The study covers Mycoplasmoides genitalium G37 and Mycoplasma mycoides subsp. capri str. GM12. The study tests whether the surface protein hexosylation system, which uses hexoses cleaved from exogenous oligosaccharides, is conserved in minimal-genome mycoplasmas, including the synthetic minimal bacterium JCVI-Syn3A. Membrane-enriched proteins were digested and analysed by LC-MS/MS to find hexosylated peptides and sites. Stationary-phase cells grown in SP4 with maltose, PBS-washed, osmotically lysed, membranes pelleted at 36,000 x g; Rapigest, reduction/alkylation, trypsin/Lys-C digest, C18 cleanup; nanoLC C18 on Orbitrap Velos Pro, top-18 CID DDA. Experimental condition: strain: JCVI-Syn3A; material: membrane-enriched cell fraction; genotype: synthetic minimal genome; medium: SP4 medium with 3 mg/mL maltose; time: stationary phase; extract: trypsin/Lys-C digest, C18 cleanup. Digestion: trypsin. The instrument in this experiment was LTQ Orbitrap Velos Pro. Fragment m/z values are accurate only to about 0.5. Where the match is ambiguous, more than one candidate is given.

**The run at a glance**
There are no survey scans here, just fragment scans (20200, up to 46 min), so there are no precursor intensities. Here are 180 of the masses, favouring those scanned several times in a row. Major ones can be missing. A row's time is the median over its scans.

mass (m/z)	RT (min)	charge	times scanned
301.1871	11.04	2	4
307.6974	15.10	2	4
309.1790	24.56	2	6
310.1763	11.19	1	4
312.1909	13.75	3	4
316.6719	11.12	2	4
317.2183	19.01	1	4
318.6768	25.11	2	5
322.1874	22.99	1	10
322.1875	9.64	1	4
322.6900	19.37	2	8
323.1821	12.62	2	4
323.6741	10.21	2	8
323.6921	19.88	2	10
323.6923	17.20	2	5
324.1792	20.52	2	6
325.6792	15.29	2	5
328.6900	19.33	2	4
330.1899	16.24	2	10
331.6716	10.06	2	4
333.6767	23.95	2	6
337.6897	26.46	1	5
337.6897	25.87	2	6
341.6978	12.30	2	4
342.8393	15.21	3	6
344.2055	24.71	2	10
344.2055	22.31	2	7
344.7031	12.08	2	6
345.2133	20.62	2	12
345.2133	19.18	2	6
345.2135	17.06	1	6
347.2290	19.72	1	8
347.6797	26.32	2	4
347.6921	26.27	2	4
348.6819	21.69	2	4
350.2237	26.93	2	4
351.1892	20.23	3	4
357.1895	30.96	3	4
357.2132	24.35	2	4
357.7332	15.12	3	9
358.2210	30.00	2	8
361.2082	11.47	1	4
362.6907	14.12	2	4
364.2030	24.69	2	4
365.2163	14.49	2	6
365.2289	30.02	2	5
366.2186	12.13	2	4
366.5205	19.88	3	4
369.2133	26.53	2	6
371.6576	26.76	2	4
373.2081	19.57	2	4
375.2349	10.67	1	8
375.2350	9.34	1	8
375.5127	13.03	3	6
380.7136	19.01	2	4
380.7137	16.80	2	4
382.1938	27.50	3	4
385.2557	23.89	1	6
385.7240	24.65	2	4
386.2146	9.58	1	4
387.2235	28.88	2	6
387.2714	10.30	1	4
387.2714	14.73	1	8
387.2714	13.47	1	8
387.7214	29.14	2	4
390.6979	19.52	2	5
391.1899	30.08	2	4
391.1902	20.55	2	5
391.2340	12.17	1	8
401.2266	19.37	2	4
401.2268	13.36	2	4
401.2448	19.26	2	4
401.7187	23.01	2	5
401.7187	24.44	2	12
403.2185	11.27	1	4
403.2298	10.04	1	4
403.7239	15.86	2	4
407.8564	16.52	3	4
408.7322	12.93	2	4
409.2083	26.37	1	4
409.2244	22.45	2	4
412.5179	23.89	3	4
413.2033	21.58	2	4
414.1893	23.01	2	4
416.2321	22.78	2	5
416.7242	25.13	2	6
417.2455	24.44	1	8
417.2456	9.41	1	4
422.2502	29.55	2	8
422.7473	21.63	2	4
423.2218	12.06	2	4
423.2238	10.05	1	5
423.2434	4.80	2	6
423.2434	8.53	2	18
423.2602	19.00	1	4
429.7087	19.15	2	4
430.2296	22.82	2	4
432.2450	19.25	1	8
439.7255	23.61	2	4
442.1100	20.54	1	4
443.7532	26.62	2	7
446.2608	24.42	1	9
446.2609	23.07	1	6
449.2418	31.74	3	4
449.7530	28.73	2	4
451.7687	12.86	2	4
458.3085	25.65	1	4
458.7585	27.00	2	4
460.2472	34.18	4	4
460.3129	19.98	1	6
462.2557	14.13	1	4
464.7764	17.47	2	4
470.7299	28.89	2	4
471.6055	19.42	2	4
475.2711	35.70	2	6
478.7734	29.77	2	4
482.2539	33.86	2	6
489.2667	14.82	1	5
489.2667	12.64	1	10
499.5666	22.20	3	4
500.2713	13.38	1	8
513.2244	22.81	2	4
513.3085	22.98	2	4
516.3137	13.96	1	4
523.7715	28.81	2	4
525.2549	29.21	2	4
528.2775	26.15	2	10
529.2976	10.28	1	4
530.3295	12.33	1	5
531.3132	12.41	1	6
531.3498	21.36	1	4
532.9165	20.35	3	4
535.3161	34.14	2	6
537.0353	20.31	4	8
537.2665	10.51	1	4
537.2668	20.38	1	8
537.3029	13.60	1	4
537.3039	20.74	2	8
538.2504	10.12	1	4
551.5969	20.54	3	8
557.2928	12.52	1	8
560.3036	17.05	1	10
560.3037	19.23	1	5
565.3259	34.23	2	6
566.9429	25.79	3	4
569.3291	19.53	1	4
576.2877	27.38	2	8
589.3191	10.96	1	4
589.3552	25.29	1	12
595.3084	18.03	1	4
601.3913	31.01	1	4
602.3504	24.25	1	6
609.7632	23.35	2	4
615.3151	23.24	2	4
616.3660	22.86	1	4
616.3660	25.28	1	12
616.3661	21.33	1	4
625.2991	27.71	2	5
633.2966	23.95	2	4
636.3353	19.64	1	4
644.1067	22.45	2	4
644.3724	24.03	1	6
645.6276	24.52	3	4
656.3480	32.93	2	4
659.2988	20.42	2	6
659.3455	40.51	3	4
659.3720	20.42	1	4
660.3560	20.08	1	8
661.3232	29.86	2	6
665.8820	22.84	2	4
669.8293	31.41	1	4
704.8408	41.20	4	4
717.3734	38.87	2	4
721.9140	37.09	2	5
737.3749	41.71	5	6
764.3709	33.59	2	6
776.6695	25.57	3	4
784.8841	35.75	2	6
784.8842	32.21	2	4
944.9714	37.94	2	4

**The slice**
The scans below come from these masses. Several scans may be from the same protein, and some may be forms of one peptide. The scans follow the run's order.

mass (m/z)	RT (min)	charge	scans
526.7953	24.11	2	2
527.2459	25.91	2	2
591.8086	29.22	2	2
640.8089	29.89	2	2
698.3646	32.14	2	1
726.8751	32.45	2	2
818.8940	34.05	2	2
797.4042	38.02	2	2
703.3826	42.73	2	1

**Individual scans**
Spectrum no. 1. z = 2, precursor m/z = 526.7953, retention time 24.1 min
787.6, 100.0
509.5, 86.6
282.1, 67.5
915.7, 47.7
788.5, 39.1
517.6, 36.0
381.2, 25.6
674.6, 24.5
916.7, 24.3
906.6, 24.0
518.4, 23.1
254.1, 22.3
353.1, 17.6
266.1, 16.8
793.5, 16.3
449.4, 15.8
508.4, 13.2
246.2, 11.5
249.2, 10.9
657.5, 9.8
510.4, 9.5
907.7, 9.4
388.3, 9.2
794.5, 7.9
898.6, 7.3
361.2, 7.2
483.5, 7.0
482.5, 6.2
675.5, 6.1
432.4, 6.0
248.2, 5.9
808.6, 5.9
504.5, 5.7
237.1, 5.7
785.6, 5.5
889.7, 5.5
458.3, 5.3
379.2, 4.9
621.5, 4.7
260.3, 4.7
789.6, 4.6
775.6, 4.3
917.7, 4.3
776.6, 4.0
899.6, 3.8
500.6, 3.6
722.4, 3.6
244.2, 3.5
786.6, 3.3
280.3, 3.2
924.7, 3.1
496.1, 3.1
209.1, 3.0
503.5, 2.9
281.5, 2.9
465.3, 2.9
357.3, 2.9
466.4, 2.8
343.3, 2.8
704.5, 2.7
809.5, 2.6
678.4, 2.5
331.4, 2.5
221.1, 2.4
Best match: HQINQTALK [99%]
Interpreted peaks: b2-18 = 248.2 | b2-17 = 249.2 | y2 = 260.3 | b2 = 266.1 | y3 = 331.4 | b3-18 = 361.2 | y4 = 432.4 | y8-18(2+) = 449.4 | a4 = 465.3 | parent-18(2+) = 517.6 | b5 = 621.5 | y6-17 = 657.5 | y6 = 674.6 | y6 13C = 675.5 | b6-18 = 704.5 | b6 = 722.4 | y7 = 787.6 | y7 13C = 788.5 | b7 = 793.5 | b7 13C = 794.5 | y8-17 = 898.6 | y8-17 13C = 899.6 | b8 = 906.6 | b8 13C = 907.7 | y8 = 915.7 | y8 13C = 916.7

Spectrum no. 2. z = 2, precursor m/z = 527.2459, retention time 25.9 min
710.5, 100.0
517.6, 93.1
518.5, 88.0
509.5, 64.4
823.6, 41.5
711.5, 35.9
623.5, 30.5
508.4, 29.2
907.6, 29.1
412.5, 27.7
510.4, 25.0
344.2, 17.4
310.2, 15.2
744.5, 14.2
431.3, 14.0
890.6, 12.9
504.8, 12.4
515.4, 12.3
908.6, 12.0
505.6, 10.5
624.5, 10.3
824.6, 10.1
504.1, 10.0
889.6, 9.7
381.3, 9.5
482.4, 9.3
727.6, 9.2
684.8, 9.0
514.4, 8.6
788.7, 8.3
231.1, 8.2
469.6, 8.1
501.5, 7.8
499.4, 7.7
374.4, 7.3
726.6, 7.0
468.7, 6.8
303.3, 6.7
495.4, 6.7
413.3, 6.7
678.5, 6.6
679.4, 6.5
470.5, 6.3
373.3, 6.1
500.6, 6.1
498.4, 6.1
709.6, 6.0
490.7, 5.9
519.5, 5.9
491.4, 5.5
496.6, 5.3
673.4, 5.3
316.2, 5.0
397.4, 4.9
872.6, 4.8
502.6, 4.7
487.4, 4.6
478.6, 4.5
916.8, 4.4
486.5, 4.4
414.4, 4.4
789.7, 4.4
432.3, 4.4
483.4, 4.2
Best match: DDLSNQAYK [99%]
Interpreted peaks: b2 = 231.1 | y2 = 310.2 | b3 = 344.2 | y3 = 381.3 | y7(2+) = 412.5 | b4 = 431.3 | b4 13C = 432.3 | y4 = 509.5 | y4 13C = 510.4 | y5 = 623.5 | y5 13C = 624.5 | b6 = 673.4 | y6 = 710.5 | y6 13C = 711.5 | b7 = 744.5 | y7 = 823.6 | y7 13C = 824.6 | b8-18 = 889.6 | b8-17 = 890.6 | b8 = 907.6 | b8 13C = 908.6

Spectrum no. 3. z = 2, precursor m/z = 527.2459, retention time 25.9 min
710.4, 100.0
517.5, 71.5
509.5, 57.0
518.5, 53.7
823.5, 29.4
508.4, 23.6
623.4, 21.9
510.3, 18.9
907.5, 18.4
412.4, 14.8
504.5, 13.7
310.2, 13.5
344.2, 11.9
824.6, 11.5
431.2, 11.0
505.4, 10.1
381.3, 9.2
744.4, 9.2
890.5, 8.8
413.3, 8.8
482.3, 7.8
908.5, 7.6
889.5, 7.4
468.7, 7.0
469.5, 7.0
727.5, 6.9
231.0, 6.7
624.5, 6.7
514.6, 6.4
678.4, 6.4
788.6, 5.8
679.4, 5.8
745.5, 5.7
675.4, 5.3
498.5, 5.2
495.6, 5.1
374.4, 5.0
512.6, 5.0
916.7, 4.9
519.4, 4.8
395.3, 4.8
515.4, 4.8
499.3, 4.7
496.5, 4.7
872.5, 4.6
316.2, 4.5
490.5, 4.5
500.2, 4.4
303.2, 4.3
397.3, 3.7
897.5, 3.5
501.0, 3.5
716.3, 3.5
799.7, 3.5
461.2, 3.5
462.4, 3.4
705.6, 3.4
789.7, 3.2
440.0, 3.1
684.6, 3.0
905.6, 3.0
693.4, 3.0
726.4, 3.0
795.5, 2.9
Same precursor as scan 2 and at about the same time. The peaks in common include that scan's b8, y2, y3, y4, y5, y6, y7 and y7(2+).
Best match: DDLSNQAYK [99%]
Interpreted peaks: y2 = 310.2 | a3 = 316.2 | b3 = 344.2 | y3 = 381.3 | y7(2+) = 412.4 | b4 = 431.2 | y4 = 509.5 | y4 13C = 510.3 | y5 = 623.4 | y5 13C = 624.5 | y6-17 = 693.4 | y6 = 710.4 | b7-18 = 726.4 | b7 = 744.4 | b7 13C = 745.5 | y7 = 823.5 | y7 13C = 824.6 | b8-18 = 889.5 | b8 = 907.5 | b8 13C = 908.5

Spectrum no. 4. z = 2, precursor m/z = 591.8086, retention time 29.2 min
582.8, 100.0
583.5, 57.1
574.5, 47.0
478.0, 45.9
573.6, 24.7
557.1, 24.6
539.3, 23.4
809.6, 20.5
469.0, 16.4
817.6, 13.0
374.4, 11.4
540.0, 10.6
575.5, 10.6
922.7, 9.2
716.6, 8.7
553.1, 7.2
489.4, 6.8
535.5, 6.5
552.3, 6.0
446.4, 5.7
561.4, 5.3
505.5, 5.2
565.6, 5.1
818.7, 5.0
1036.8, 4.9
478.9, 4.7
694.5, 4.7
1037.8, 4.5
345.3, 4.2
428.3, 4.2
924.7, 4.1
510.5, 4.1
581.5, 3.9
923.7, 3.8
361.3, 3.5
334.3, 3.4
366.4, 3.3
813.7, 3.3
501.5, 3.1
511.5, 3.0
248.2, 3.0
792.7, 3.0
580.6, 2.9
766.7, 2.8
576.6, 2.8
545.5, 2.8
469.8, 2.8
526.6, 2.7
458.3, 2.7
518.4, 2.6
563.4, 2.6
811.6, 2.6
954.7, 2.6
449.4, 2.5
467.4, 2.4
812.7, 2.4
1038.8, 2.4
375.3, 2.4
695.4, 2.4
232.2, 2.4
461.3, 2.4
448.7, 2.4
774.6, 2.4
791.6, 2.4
Best match: LDHTNIDINK [99%]
Interpreted peaks: b3 = 366.4 | y3 = 374.4 | y3 13C = 375.3 | b4-18 = 449.4 | b4 = 467.4 | y8-18(2+) = 469.0 | y8(2+) = 478.0 | y4 = 489.4 | y9(2+) = 535.5 | b5-18 = 563.4 | b5 = 581.5 | parent-18(2+) = 582.8 | b6 = 694.5 | b6 13C = 695.4 | y6 = 716.6 | b7-18 = 791.6 | b7 = 809.6 | y7 = 817.6 | y7 13C = 818.7 | b8 = 922.7 | b8 13C = 923.7 | y8 = 954.7

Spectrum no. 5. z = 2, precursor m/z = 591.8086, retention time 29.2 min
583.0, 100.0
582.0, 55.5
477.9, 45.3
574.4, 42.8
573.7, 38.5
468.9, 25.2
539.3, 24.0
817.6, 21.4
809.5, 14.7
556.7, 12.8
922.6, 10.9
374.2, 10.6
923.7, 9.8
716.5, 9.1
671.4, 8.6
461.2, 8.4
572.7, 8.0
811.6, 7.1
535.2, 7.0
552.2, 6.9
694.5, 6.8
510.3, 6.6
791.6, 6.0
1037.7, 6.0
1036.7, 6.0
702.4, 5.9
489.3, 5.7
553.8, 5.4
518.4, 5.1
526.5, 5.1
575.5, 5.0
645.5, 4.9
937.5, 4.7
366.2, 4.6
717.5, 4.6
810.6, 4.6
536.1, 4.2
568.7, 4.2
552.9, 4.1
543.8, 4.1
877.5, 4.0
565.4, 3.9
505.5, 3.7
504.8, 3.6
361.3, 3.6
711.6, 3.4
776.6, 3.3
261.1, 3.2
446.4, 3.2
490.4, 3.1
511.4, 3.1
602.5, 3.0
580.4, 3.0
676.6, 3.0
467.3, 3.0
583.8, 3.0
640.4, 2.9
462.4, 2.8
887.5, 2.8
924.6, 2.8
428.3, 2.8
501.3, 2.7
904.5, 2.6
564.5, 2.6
The same precursor as scan 4 and at about the same time. The peaks in common include that scan's b6, b7, b8, y3, y4, y6, y7 and y8(2+).
Best match: LDHTNIDINK [99%]
Interpreted peaks: b3 = 366.2 | y3 = 374.2 | b4 = 467.3 | y8-18(2+) = 468.9 | y8(2+) = 477.9 | y4 = 489.3 | parent-18(2+) = 583.0 | y5 = 602.5 | b6 = 694.5 | y6 = 716.5 | y6 13C = 717.5 | b7-18 = 791.6 | b7 = 809.5 | b7 13C = 810.6 | y7 = 817.6 | b8-18 = 904.5 | b8 = 922.6 | b9 = 1036.7

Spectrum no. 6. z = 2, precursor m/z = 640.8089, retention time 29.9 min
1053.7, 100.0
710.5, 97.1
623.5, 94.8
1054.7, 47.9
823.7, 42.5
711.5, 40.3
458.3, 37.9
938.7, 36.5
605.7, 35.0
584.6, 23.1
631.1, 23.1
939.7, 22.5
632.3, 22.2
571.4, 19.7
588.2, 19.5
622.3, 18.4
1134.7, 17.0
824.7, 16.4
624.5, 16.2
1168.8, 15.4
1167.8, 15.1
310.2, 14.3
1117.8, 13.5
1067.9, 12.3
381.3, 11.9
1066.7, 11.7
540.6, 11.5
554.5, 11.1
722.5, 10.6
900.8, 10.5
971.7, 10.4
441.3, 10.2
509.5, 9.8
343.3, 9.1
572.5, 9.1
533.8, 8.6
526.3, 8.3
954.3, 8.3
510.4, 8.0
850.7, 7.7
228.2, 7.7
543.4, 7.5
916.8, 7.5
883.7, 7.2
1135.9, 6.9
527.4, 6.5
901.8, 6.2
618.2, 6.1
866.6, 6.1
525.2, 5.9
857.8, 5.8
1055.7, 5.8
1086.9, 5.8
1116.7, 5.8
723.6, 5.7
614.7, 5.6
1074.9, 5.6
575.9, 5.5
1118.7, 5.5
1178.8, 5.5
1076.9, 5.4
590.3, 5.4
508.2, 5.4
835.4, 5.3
Relative to scan 2, this peptide measures about 227.13 Da heavier. Recurring here: scan 2's y2, y3, y4, y5, y6 and y7. Shifted by that mass: that scan's b2 to 458.3 (b4 here), b3 to 571.4 (b5 here), b7 to 971.7 (b9 here), b8 to 1134.7 (b10 here).
Best match: INDDLSNQAYK [99%]
Interpreted peaks: b2 = 228.2 | y2 = 310.2 | b3 = 343.3 | y3 = 381.3 | b4-17 = 441.3 | b4 = 458.3 | y4 = 509.5 | a5 = 543.4 | b5-17 = 554.5 | b5 = 571.4 | b5 13C = 572.5 | y10(2+) = 584.6 | y5 = 623.5 | y5 13C = 624.5 | y6 = 710.5 | y6 13C = 711.5 | y7 = 823.7 | y7 13C = 824.7 | b8-17 = 883.7 | y8 = 938.7 | y8 13C = 939.7 | b9 = 971.7 | y9 = 1053.7 | y9 13C = 1054.7 | b10-18 = 1116.7 | b10 = 1134.7 | b10 13C = 1135.9 | y10 = 1167.8

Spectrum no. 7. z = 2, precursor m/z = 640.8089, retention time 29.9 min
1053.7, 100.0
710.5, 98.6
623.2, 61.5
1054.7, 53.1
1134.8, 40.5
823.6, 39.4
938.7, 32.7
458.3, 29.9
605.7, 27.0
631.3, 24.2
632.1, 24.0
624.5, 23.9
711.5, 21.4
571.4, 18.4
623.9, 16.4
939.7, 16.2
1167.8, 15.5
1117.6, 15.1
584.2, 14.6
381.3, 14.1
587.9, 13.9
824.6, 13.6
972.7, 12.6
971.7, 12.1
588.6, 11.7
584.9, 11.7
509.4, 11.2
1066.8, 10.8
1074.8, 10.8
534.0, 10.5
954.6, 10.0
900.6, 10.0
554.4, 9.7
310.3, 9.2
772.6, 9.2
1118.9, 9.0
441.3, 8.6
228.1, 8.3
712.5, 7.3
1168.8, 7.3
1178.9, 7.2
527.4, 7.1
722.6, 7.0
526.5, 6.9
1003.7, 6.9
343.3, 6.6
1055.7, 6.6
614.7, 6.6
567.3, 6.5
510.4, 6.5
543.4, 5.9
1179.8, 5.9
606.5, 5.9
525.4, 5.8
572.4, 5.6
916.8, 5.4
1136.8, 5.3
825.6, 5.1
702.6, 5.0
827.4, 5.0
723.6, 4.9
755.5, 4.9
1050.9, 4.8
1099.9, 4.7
The same precursor as scan 6 and at about the same time. Shared peaks include scan 6's y3, y4, y5, y6, y7, y8, y9 and y10.
Best match: INDDLSNQAYK [99%]
Interpreted peaks: b2 = 228.1 | y2 = 310.3 | b3 = 343.3 | y3 = 381.3 | b4-17 = 441.3 | b4 = 458.3 | y4 = 509.4 | y9(2+) = 527.4 | a5 = 543.4 | b5-17 = 554.4 | b5 = 571.4 | b5 13C = 572.4 | y5 = 623.2 | y6 = 710.5 | y6 13C = 711.5 | b7-17 = 755.5 | b7 = 772.6 | y7 = 823.6 | y7 13C = 824.6 | b8 = 900.6 | y8 = 938.7 | y8 13C = 939.7 | b9-17 = 954.6 | b9 = 971.7 | y9 = 1053.7 | y9 13C = 1054.7 | b10-17 = 1117.6 | b10 = 1134.8 | y10 = 1167.8 | y10 13C = 1168.8

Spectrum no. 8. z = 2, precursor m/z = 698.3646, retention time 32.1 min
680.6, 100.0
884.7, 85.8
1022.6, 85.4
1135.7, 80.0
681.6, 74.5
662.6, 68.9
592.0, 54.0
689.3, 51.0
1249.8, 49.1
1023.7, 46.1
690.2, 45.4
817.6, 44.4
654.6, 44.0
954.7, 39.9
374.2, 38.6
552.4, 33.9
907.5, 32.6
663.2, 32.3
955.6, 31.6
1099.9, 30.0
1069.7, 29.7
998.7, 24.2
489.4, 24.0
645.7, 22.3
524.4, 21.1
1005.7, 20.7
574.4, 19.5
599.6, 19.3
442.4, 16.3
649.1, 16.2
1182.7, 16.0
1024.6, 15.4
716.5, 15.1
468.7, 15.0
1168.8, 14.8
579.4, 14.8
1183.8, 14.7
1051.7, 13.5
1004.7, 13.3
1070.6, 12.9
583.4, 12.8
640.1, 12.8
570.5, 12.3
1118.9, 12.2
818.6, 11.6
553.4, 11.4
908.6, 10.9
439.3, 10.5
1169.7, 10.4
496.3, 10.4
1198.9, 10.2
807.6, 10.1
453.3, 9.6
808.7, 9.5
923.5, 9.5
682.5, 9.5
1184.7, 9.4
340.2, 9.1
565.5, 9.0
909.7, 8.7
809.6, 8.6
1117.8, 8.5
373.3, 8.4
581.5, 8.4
Relative to scan 4, the neutral mass is about 213.11 Da heavier. Shared peaks include that scan's y3, y4, y6, y7 and y8. Shifted by that mass: that scan's b3 to 579.4 (b5 here), b6 to 907.5 (b8 here), b7 to 1022.6 (b9 here), b8 to 1135.7 (b10 here).
Best match: VNLDHTNIDINK [99%]
Interpreted peaks: y3 = 374.2 | b4 = 442.4 | y4 = 489.4 | b5 = 579.4 | y10(2+) = 592.0 | y11(2+) = 649.1 | parent-18(2+) = 689.3 | y6 = 716.5 | y7 = 817.6 | y7 13C = 818.6 | b8 = 907.5 | b8 13C = 908.6 | y8 = 954.7 | b9-17 = 1005.7 | b9 = 1022.6 | b9 13C = 1023.7 | y9 = 1069.7 | y9 13C = 1070.6 | b10 = 1135.7 | y10 = 1182.7 | y10 13C = 1183.8 | b11 = 1249.8

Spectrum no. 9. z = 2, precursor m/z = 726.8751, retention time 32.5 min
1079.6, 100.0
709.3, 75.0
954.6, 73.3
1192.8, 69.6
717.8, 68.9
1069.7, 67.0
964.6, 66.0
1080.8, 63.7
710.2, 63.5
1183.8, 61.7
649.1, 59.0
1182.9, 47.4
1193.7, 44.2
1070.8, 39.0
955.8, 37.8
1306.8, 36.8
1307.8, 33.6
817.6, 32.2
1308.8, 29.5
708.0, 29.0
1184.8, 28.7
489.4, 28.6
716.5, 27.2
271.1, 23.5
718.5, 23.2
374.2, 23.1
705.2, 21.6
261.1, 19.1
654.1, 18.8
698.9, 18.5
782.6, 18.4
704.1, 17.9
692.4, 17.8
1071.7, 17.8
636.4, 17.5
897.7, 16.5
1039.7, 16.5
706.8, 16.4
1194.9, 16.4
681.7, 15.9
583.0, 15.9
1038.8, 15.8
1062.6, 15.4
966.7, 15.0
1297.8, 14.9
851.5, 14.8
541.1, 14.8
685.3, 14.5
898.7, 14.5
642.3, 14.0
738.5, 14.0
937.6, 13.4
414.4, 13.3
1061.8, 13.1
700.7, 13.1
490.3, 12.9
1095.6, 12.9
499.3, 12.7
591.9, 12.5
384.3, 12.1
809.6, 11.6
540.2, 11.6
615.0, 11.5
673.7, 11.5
Against scan 8, the neutral mass is about 57.02 Da heavier. Recurring here: that scan's y4, y6, y7, y8, y9, y10, y10(2+) and y11(2+). Shifted by that mass: scan 8's b4 to 499.3, b5 to 636.4, b8 to 964.6, b9 to 1079.6, b10 to 1192.8.
Best match: (cam)-VNLDHTNIDINK [85%] or something else [15%]
Interpreted peaks: b2 = 271.1 | b3 = 384.3 | y4 = 489.4 | y4 13C = 490.3 | b4 = 499.3 | y10(2+) = 591.9 | b5 = 636.4 | y11(2+) = 649.1 | b11(2+) = 654.1 | y6 = 716.5 | parent-18(2+) = 717.8 | y7 = 817.6 | b7 = 851.5 | y8-17 = 937.6 | y8 = 954.6 | y8 13C = 955.8 | b8 = 964.6 | b9-17 = 1062.6 | y9 = 1069.7 | y9 13C = 1070.8 | b9 = 1079.6 | b9 13C = 1080.8 | y10 = 1182.9 | b10 = 1192.8 | b10 13C = 1193.7 | b11 = 1306.8 | b11 13C = 1307.8

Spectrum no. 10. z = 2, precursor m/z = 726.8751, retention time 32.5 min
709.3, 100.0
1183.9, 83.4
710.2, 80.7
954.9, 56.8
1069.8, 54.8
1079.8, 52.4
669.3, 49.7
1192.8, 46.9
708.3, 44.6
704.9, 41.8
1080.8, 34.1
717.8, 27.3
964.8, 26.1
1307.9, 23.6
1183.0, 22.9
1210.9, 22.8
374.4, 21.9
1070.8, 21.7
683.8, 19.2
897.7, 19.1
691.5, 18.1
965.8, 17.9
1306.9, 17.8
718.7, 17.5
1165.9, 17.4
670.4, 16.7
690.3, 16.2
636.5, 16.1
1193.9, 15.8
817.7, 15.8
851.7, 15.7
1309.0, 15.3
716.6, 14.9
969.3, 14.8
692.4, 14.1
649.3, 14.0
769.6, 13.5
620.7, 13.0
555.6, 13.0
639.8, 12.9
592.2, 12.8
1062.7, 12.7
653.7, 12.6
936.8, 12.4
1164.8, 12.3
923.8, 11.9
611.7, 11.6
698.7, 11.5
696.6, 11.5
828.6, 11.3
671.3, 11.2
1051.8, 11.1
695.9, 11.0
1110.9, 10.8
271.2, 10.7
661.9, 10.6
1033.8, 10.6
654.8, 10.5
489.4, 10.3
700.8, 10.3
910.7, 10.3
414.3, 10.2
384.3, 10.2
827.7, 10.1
Same precursor as scan 9 and at about the same time. The peaks in common include scan 9's b11, y4, y6, y7, y8, y9, y10 and y10(2+).
Best match: (cam)-VNLDHTNIDINK [65%] or something else [35%]
Interpreted peaks: y3 = 374.4 | y4 = 489.4 | y10(2+) = 592.2 | b5 = 636.5 | y6 = 716.6 | y7 = 817.7 | b7 = 851.7 | y8-18 or a8 = 936.8 | y8 = 954.9 | b8 = 964.8 | b8 13C = 965.8 | b9-17 = 1062.7 | y9 = 1069.8 | y9 13C = 1070.8 | b9 = 1079.8 | b9 13C = 1080.8 | y10-18 or a10 = 1164.8 | y10 = 1183.0 | b10 = 1192.8 | b10 13C = 1193.9 | b11 = 1306.9

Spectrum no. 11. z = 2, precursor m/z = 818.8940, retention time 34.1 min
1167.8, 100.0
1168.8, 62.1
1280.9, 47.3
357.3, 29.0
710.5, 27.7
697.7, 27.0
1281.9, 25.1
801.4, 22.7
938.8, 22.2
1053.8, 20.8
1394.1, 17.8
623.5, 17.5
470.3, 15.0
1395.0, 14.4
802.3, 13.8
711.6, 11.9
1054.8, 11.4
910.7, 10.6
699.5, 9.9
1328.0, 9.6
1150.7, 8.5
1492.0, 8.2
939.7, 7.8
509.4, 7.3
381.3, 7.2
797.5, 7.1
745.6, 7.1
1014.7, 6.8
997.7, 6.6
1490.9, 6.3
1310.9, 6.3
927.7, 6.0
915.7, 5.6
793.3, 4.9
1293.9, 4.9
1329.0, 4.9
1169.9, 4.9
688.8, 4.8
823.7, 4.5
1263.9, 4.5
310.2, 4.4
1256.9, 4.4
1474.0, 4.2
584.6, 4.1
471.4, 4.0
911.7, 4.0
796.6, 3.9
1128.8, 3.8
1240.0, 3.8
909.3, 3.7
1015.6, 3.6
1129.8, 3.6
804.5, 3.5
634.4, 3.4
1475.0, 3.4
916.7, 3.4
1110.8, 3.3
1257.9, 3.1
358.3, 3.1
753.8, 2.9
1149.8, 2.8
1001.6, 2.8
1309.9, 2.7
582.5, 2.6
Compared with scan 6, this peptide measures about 356.17 Da heavier. The peaks in common include scan 6's y3, y4, y5, y6, y7, y8, y9 and y10. Shifted by that mass: that scan's b3 to 699.5 (b6 here), b5 to 927.7 (b8 here), b9 to 1328.0 (b12 here), b10 to 1490.9 (b13 here).
Best match: NELINDDLSNQAYK [99%]
Interpreted peaks: y2 = 310.2 | b3 = 357.3 | b3 13C = 358.3 | y3 = 381.3 | b4 = 470.3 | b4 13C = 471.4 | y4 = 509.4 | y5 = 623.5 | y12(2+) = 697.7 | b6 = 699.5 | y6 = 710.5 | y6 13C = 711.6 | b7-18 = 796.6 | b7-17 = 797.5 | y7 = 823.7 | b8-17 = 910.7 | b8-17 13C = 911.7 | b8 = 927.7 | y8 = 938.8 | y8 13C = 939.7 | b9-17 = 997.7 | b9 = 1014.7 | b9 13C = 1015.6 | y9 = 1053.8 | y9 13C = 1054.8 | b10-18 = 1110.8 | b10 = 1128.8 | y10-18 = 1149.8 | y10-17 = 1150.7 | y10 = 1167.8 | y10 13C = 1168.8 | b11 = 1256.9 | b11 13C = 1257.9 | y11-17 = 1263.9 | y11 = 1280.9 | y11 13C = 1281.9 | b12-18 = 1309.9 | b12 = 1328.0 | b12 13C = 1329.0 | y12 = 1394.1 | y12 13C = 1395.0 | b13 = 1490.9

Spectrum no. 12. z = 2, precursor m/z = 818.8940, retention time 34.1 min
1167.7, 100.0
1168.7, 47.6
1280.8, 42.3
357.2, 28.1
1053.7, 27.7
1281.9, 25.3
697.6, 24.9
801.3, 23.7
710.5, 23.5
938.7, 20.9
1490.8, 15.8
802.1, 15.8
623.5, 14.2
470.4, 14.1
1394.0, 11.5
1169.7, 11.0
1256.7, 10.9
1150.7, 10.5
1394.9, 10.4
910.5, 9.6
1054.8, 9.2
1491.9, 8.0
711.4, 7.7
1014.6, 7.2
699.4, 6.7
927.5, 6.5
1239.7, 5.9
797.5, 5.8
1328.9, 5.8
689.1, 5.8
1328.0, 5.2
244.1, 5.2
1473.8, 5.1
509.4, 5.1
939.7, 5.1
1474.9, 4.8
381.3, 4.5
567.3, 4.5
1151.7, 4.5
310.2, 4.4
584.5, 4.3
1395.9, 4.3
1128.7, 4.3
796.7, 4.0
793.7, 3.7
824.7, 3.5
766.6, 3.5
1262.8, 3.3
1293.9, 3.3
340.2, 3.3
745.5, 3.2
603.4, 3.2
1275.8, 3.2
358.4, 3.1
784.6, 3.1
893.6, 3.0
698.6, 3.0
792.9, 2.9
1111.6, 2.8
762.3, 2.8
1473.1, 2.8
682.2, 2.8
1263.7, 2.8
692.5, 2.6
The same precursor as scan 11 and at about the same time. Recurring here: scan 11's y5, y6, y8, y9, y10, y11, y12 and y12(2+).
Best match: NELINDDLSNQAYK [99%]
Interpreted peaks: b3-17 = 340.2 | b3 = 357.2 | b3 13C = 358.4 | y3 = 381.3 | b4 = 470.4 | y4 = 509.4 | b5-17 = 567.3 | b5 = 584.5 | y5 = 623.5 | y6-18 = 692.5 | y12(2+) = 697.6 | b6 = 699.4 | y6 = 710.5 | y6 13C = 711.4 | b7-17 = 797.5 | b8-17 = 910.5 | b8 = 927.5 | y8 = 938.7 | y8 13C = 939.7 | b9 = 1014.6 | y9 = 1053.7 | y9 13C = 1054.8 | b10-17 = 1111.6 | b10 = 1128.7 | y10-17 = 1150.7 | y10-17 13C = 1151.7 | y10 = 1167.7 | y10 13C = 1168.7 | b11-17 = 1239.7 | b11 = 1256.7 | y11-18 = 1262.8 | y11 = 1280.8 | y11 13C = 1281.9 | y12 = 1394.0 | y12 13C = 1394.9 | b13-17 = 1473.8 | b13-17 13C = 1474.9 | b13 = 1490.8 | b13 13C = 1491.9

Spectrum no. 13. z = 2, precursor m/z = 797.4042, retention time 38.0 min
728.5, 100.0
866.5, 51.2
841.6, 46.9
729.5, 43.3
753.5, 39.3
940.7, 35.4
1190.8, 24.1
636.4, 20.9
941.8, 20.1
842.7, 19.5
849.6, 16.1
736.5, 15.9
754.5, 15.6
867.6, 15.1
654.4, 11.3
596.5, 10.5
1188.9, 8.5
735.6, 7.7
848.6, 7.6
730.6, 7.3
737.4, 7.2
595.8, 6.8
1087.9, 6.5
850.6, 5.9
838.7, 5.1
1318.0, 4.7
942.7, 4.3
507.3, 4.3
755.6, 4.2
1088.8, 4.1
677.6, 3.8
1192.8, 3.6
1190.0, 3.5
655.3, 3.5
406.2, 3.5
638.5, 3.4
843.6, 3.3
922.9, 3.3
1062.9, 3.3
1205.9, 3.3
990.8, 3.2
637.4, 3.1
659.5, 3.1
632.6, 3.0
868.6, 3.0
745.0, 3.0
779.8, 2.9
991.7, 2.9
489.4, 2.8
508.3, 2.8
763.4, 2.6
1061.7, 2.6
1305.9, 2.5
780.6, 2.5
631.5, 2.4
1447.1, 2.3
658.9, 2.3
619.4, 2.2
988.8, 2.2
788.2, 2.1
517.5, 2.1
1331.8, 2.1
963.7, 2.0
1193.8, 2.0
Best match: (cam)-GYQTFVIPNDIGGR [65%] or something else [35%]
Interpreted peaks: b3 = 406.2 | b4-18 = 489.4 | b4 = 507.3 | y5 = 517.5 | y6 = 631.5 | b5-18 = 636.4 | b5 = 654.4 | b5 13C = 655.3 | y7 = 728.5 | y7 13C = 729.5 | b6-18 = 735.6 | b6-17 = 736.5 | b6-17 13C = 737.4 | b6 = 753.5 | b6 13C = 754.5 | y8 = 841.6 | y8 13C = 842.7 | b7-18 = 848.6 | b7-17 = 849.6 | b7-17 13C = 850.6 | b7 = 866.5 | b7 13C = 867.6 | y9 = 940.7 | y9 13C = 941.8 | b8 = 963.7 | y11 = 1188.9 | y11 13C = 1190.0 | b11 = 1305.9

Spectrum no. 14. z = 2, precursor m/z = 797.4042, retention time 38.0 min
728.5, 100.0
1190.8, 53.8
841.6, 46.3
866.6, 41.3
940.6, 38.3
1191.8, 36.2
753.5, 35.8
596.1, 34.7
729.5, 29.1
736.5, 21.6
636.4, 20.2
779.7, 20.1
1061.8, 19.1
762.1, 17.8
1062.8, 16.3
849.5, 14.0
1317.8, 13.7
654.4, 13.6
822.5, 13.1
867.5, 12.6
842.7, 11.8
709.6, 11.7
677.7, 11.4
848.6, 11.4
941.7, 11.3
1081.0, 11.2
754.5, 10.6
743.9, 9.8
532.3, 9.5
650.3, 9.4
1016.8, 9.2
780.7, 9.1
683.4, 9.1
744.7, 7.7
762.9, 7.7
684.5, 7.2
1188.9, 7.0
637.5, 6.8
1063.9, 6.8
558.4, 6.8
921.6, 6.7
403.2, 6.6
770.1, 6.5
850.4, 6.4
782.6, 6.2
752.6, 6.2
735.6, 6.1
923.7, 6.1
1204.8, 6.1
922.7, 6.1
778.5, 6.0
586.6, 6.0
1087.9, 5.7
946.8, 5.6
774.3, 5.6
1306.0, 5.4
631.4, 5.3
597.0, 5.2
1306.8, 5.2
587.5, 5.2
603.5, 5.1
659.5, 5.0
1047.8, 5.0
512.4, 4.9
Best match: (cam)-GYQTFVIPNDIGGR [45%] or something else [55%]
Interpreted peaks: y6 = 631.4 | b5-18 = 636.4 | b5 = 654.4 | y7 = 728.5 | y7 13C = 729.5 | b6-18 = 735.6 | b6-17 = 736.5 | b6 = 753.5 | b6 13C = 754.5 | y8 = 841.6 | y8 13C = 842.7 | b7-18 = 848.6 | b7-17 = 849.5 | b7-17 13C = 850.4 | b7 = 866.6 | b7 13C = 867.5 | y9-17 = 923.7 | y9 = 940.6 | y9 13C = 941.7 | y11 = 1188.9

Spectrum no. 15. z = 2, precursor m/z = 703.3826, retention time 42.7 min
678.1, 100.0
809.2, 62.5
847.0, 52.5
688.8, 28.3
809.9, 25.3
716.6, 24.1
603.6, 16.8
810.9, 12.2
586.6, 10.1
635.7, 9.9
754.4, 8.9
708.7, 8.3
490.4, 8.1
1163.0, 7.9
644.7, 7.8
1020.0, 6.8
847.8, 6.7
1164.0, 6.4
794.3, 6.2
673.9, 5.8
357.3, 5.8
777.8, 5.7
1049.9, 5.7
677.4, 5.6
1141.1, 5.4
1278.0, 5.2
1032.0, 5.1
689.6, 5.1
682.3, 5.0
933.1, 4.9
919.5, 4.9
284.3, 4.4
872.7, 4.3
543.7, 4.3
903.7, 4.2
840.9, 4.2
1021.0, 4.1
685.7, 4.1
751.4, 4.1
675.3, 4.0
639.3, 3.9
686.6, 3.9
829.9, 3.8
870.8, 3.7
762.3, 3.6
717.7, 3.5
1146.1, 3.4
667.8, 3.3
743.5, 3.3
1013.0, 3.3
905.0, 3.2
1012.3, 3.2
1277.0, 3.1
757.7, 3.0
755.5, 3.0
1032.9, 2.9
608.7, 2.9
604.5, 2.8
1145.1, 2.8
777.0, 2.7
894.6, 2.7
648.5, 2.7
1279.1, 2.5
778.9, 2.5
Best match: GTDIDFLTSVLPK [90%]
Interpreted peaks: y5 = 543.7 | y6 = 644.7 | y7 = 757.7 | y8 = 905.0 | y9 = 1020.0 | y9 13C = 1021.0 | b10 = 1049.9 | b11 = 1163.0 | b11 13C = 1164.0

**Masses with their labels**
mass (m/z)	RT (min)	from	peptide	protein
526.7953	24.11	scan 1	HQINQTALK	pgi
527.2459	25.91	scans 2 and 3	DDLSNQAYK	pgi
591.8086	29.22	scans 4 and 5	LDHTNIDINK	pgi
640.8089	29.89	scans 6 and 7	INDDLSNQAYK	pgi
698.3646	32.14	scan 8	VNLDHTNIDINK	pgi
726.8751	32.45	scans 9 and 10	(cam)-VNLDHTNIDINK	pgi
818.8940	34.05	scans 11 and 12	NELINDDLSNQAYK	pgi
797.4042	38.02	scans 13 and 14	(cam)-GYQTFVIPNDIGGR (uncertain)	pgi, if the peptide is right
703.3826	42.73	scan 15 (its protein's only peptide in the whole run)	GTDIDFLTSVLPK	Lipoprotein (A0AAE2JT21) (rests on one peptide)

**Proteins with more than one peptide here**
- Scans 1, 2, 3, 4, 5, 6, 7, 8, 9, 11 and 12: 6 peptides of Glucose-6-phosphate isomerase (pgi, Q6MTA3, Mycoplasma mycoides). These scans cover residues 4-15, 226-239 and 347-355 of its 427 residues. Scans 10, 13 and 14 may belong here too.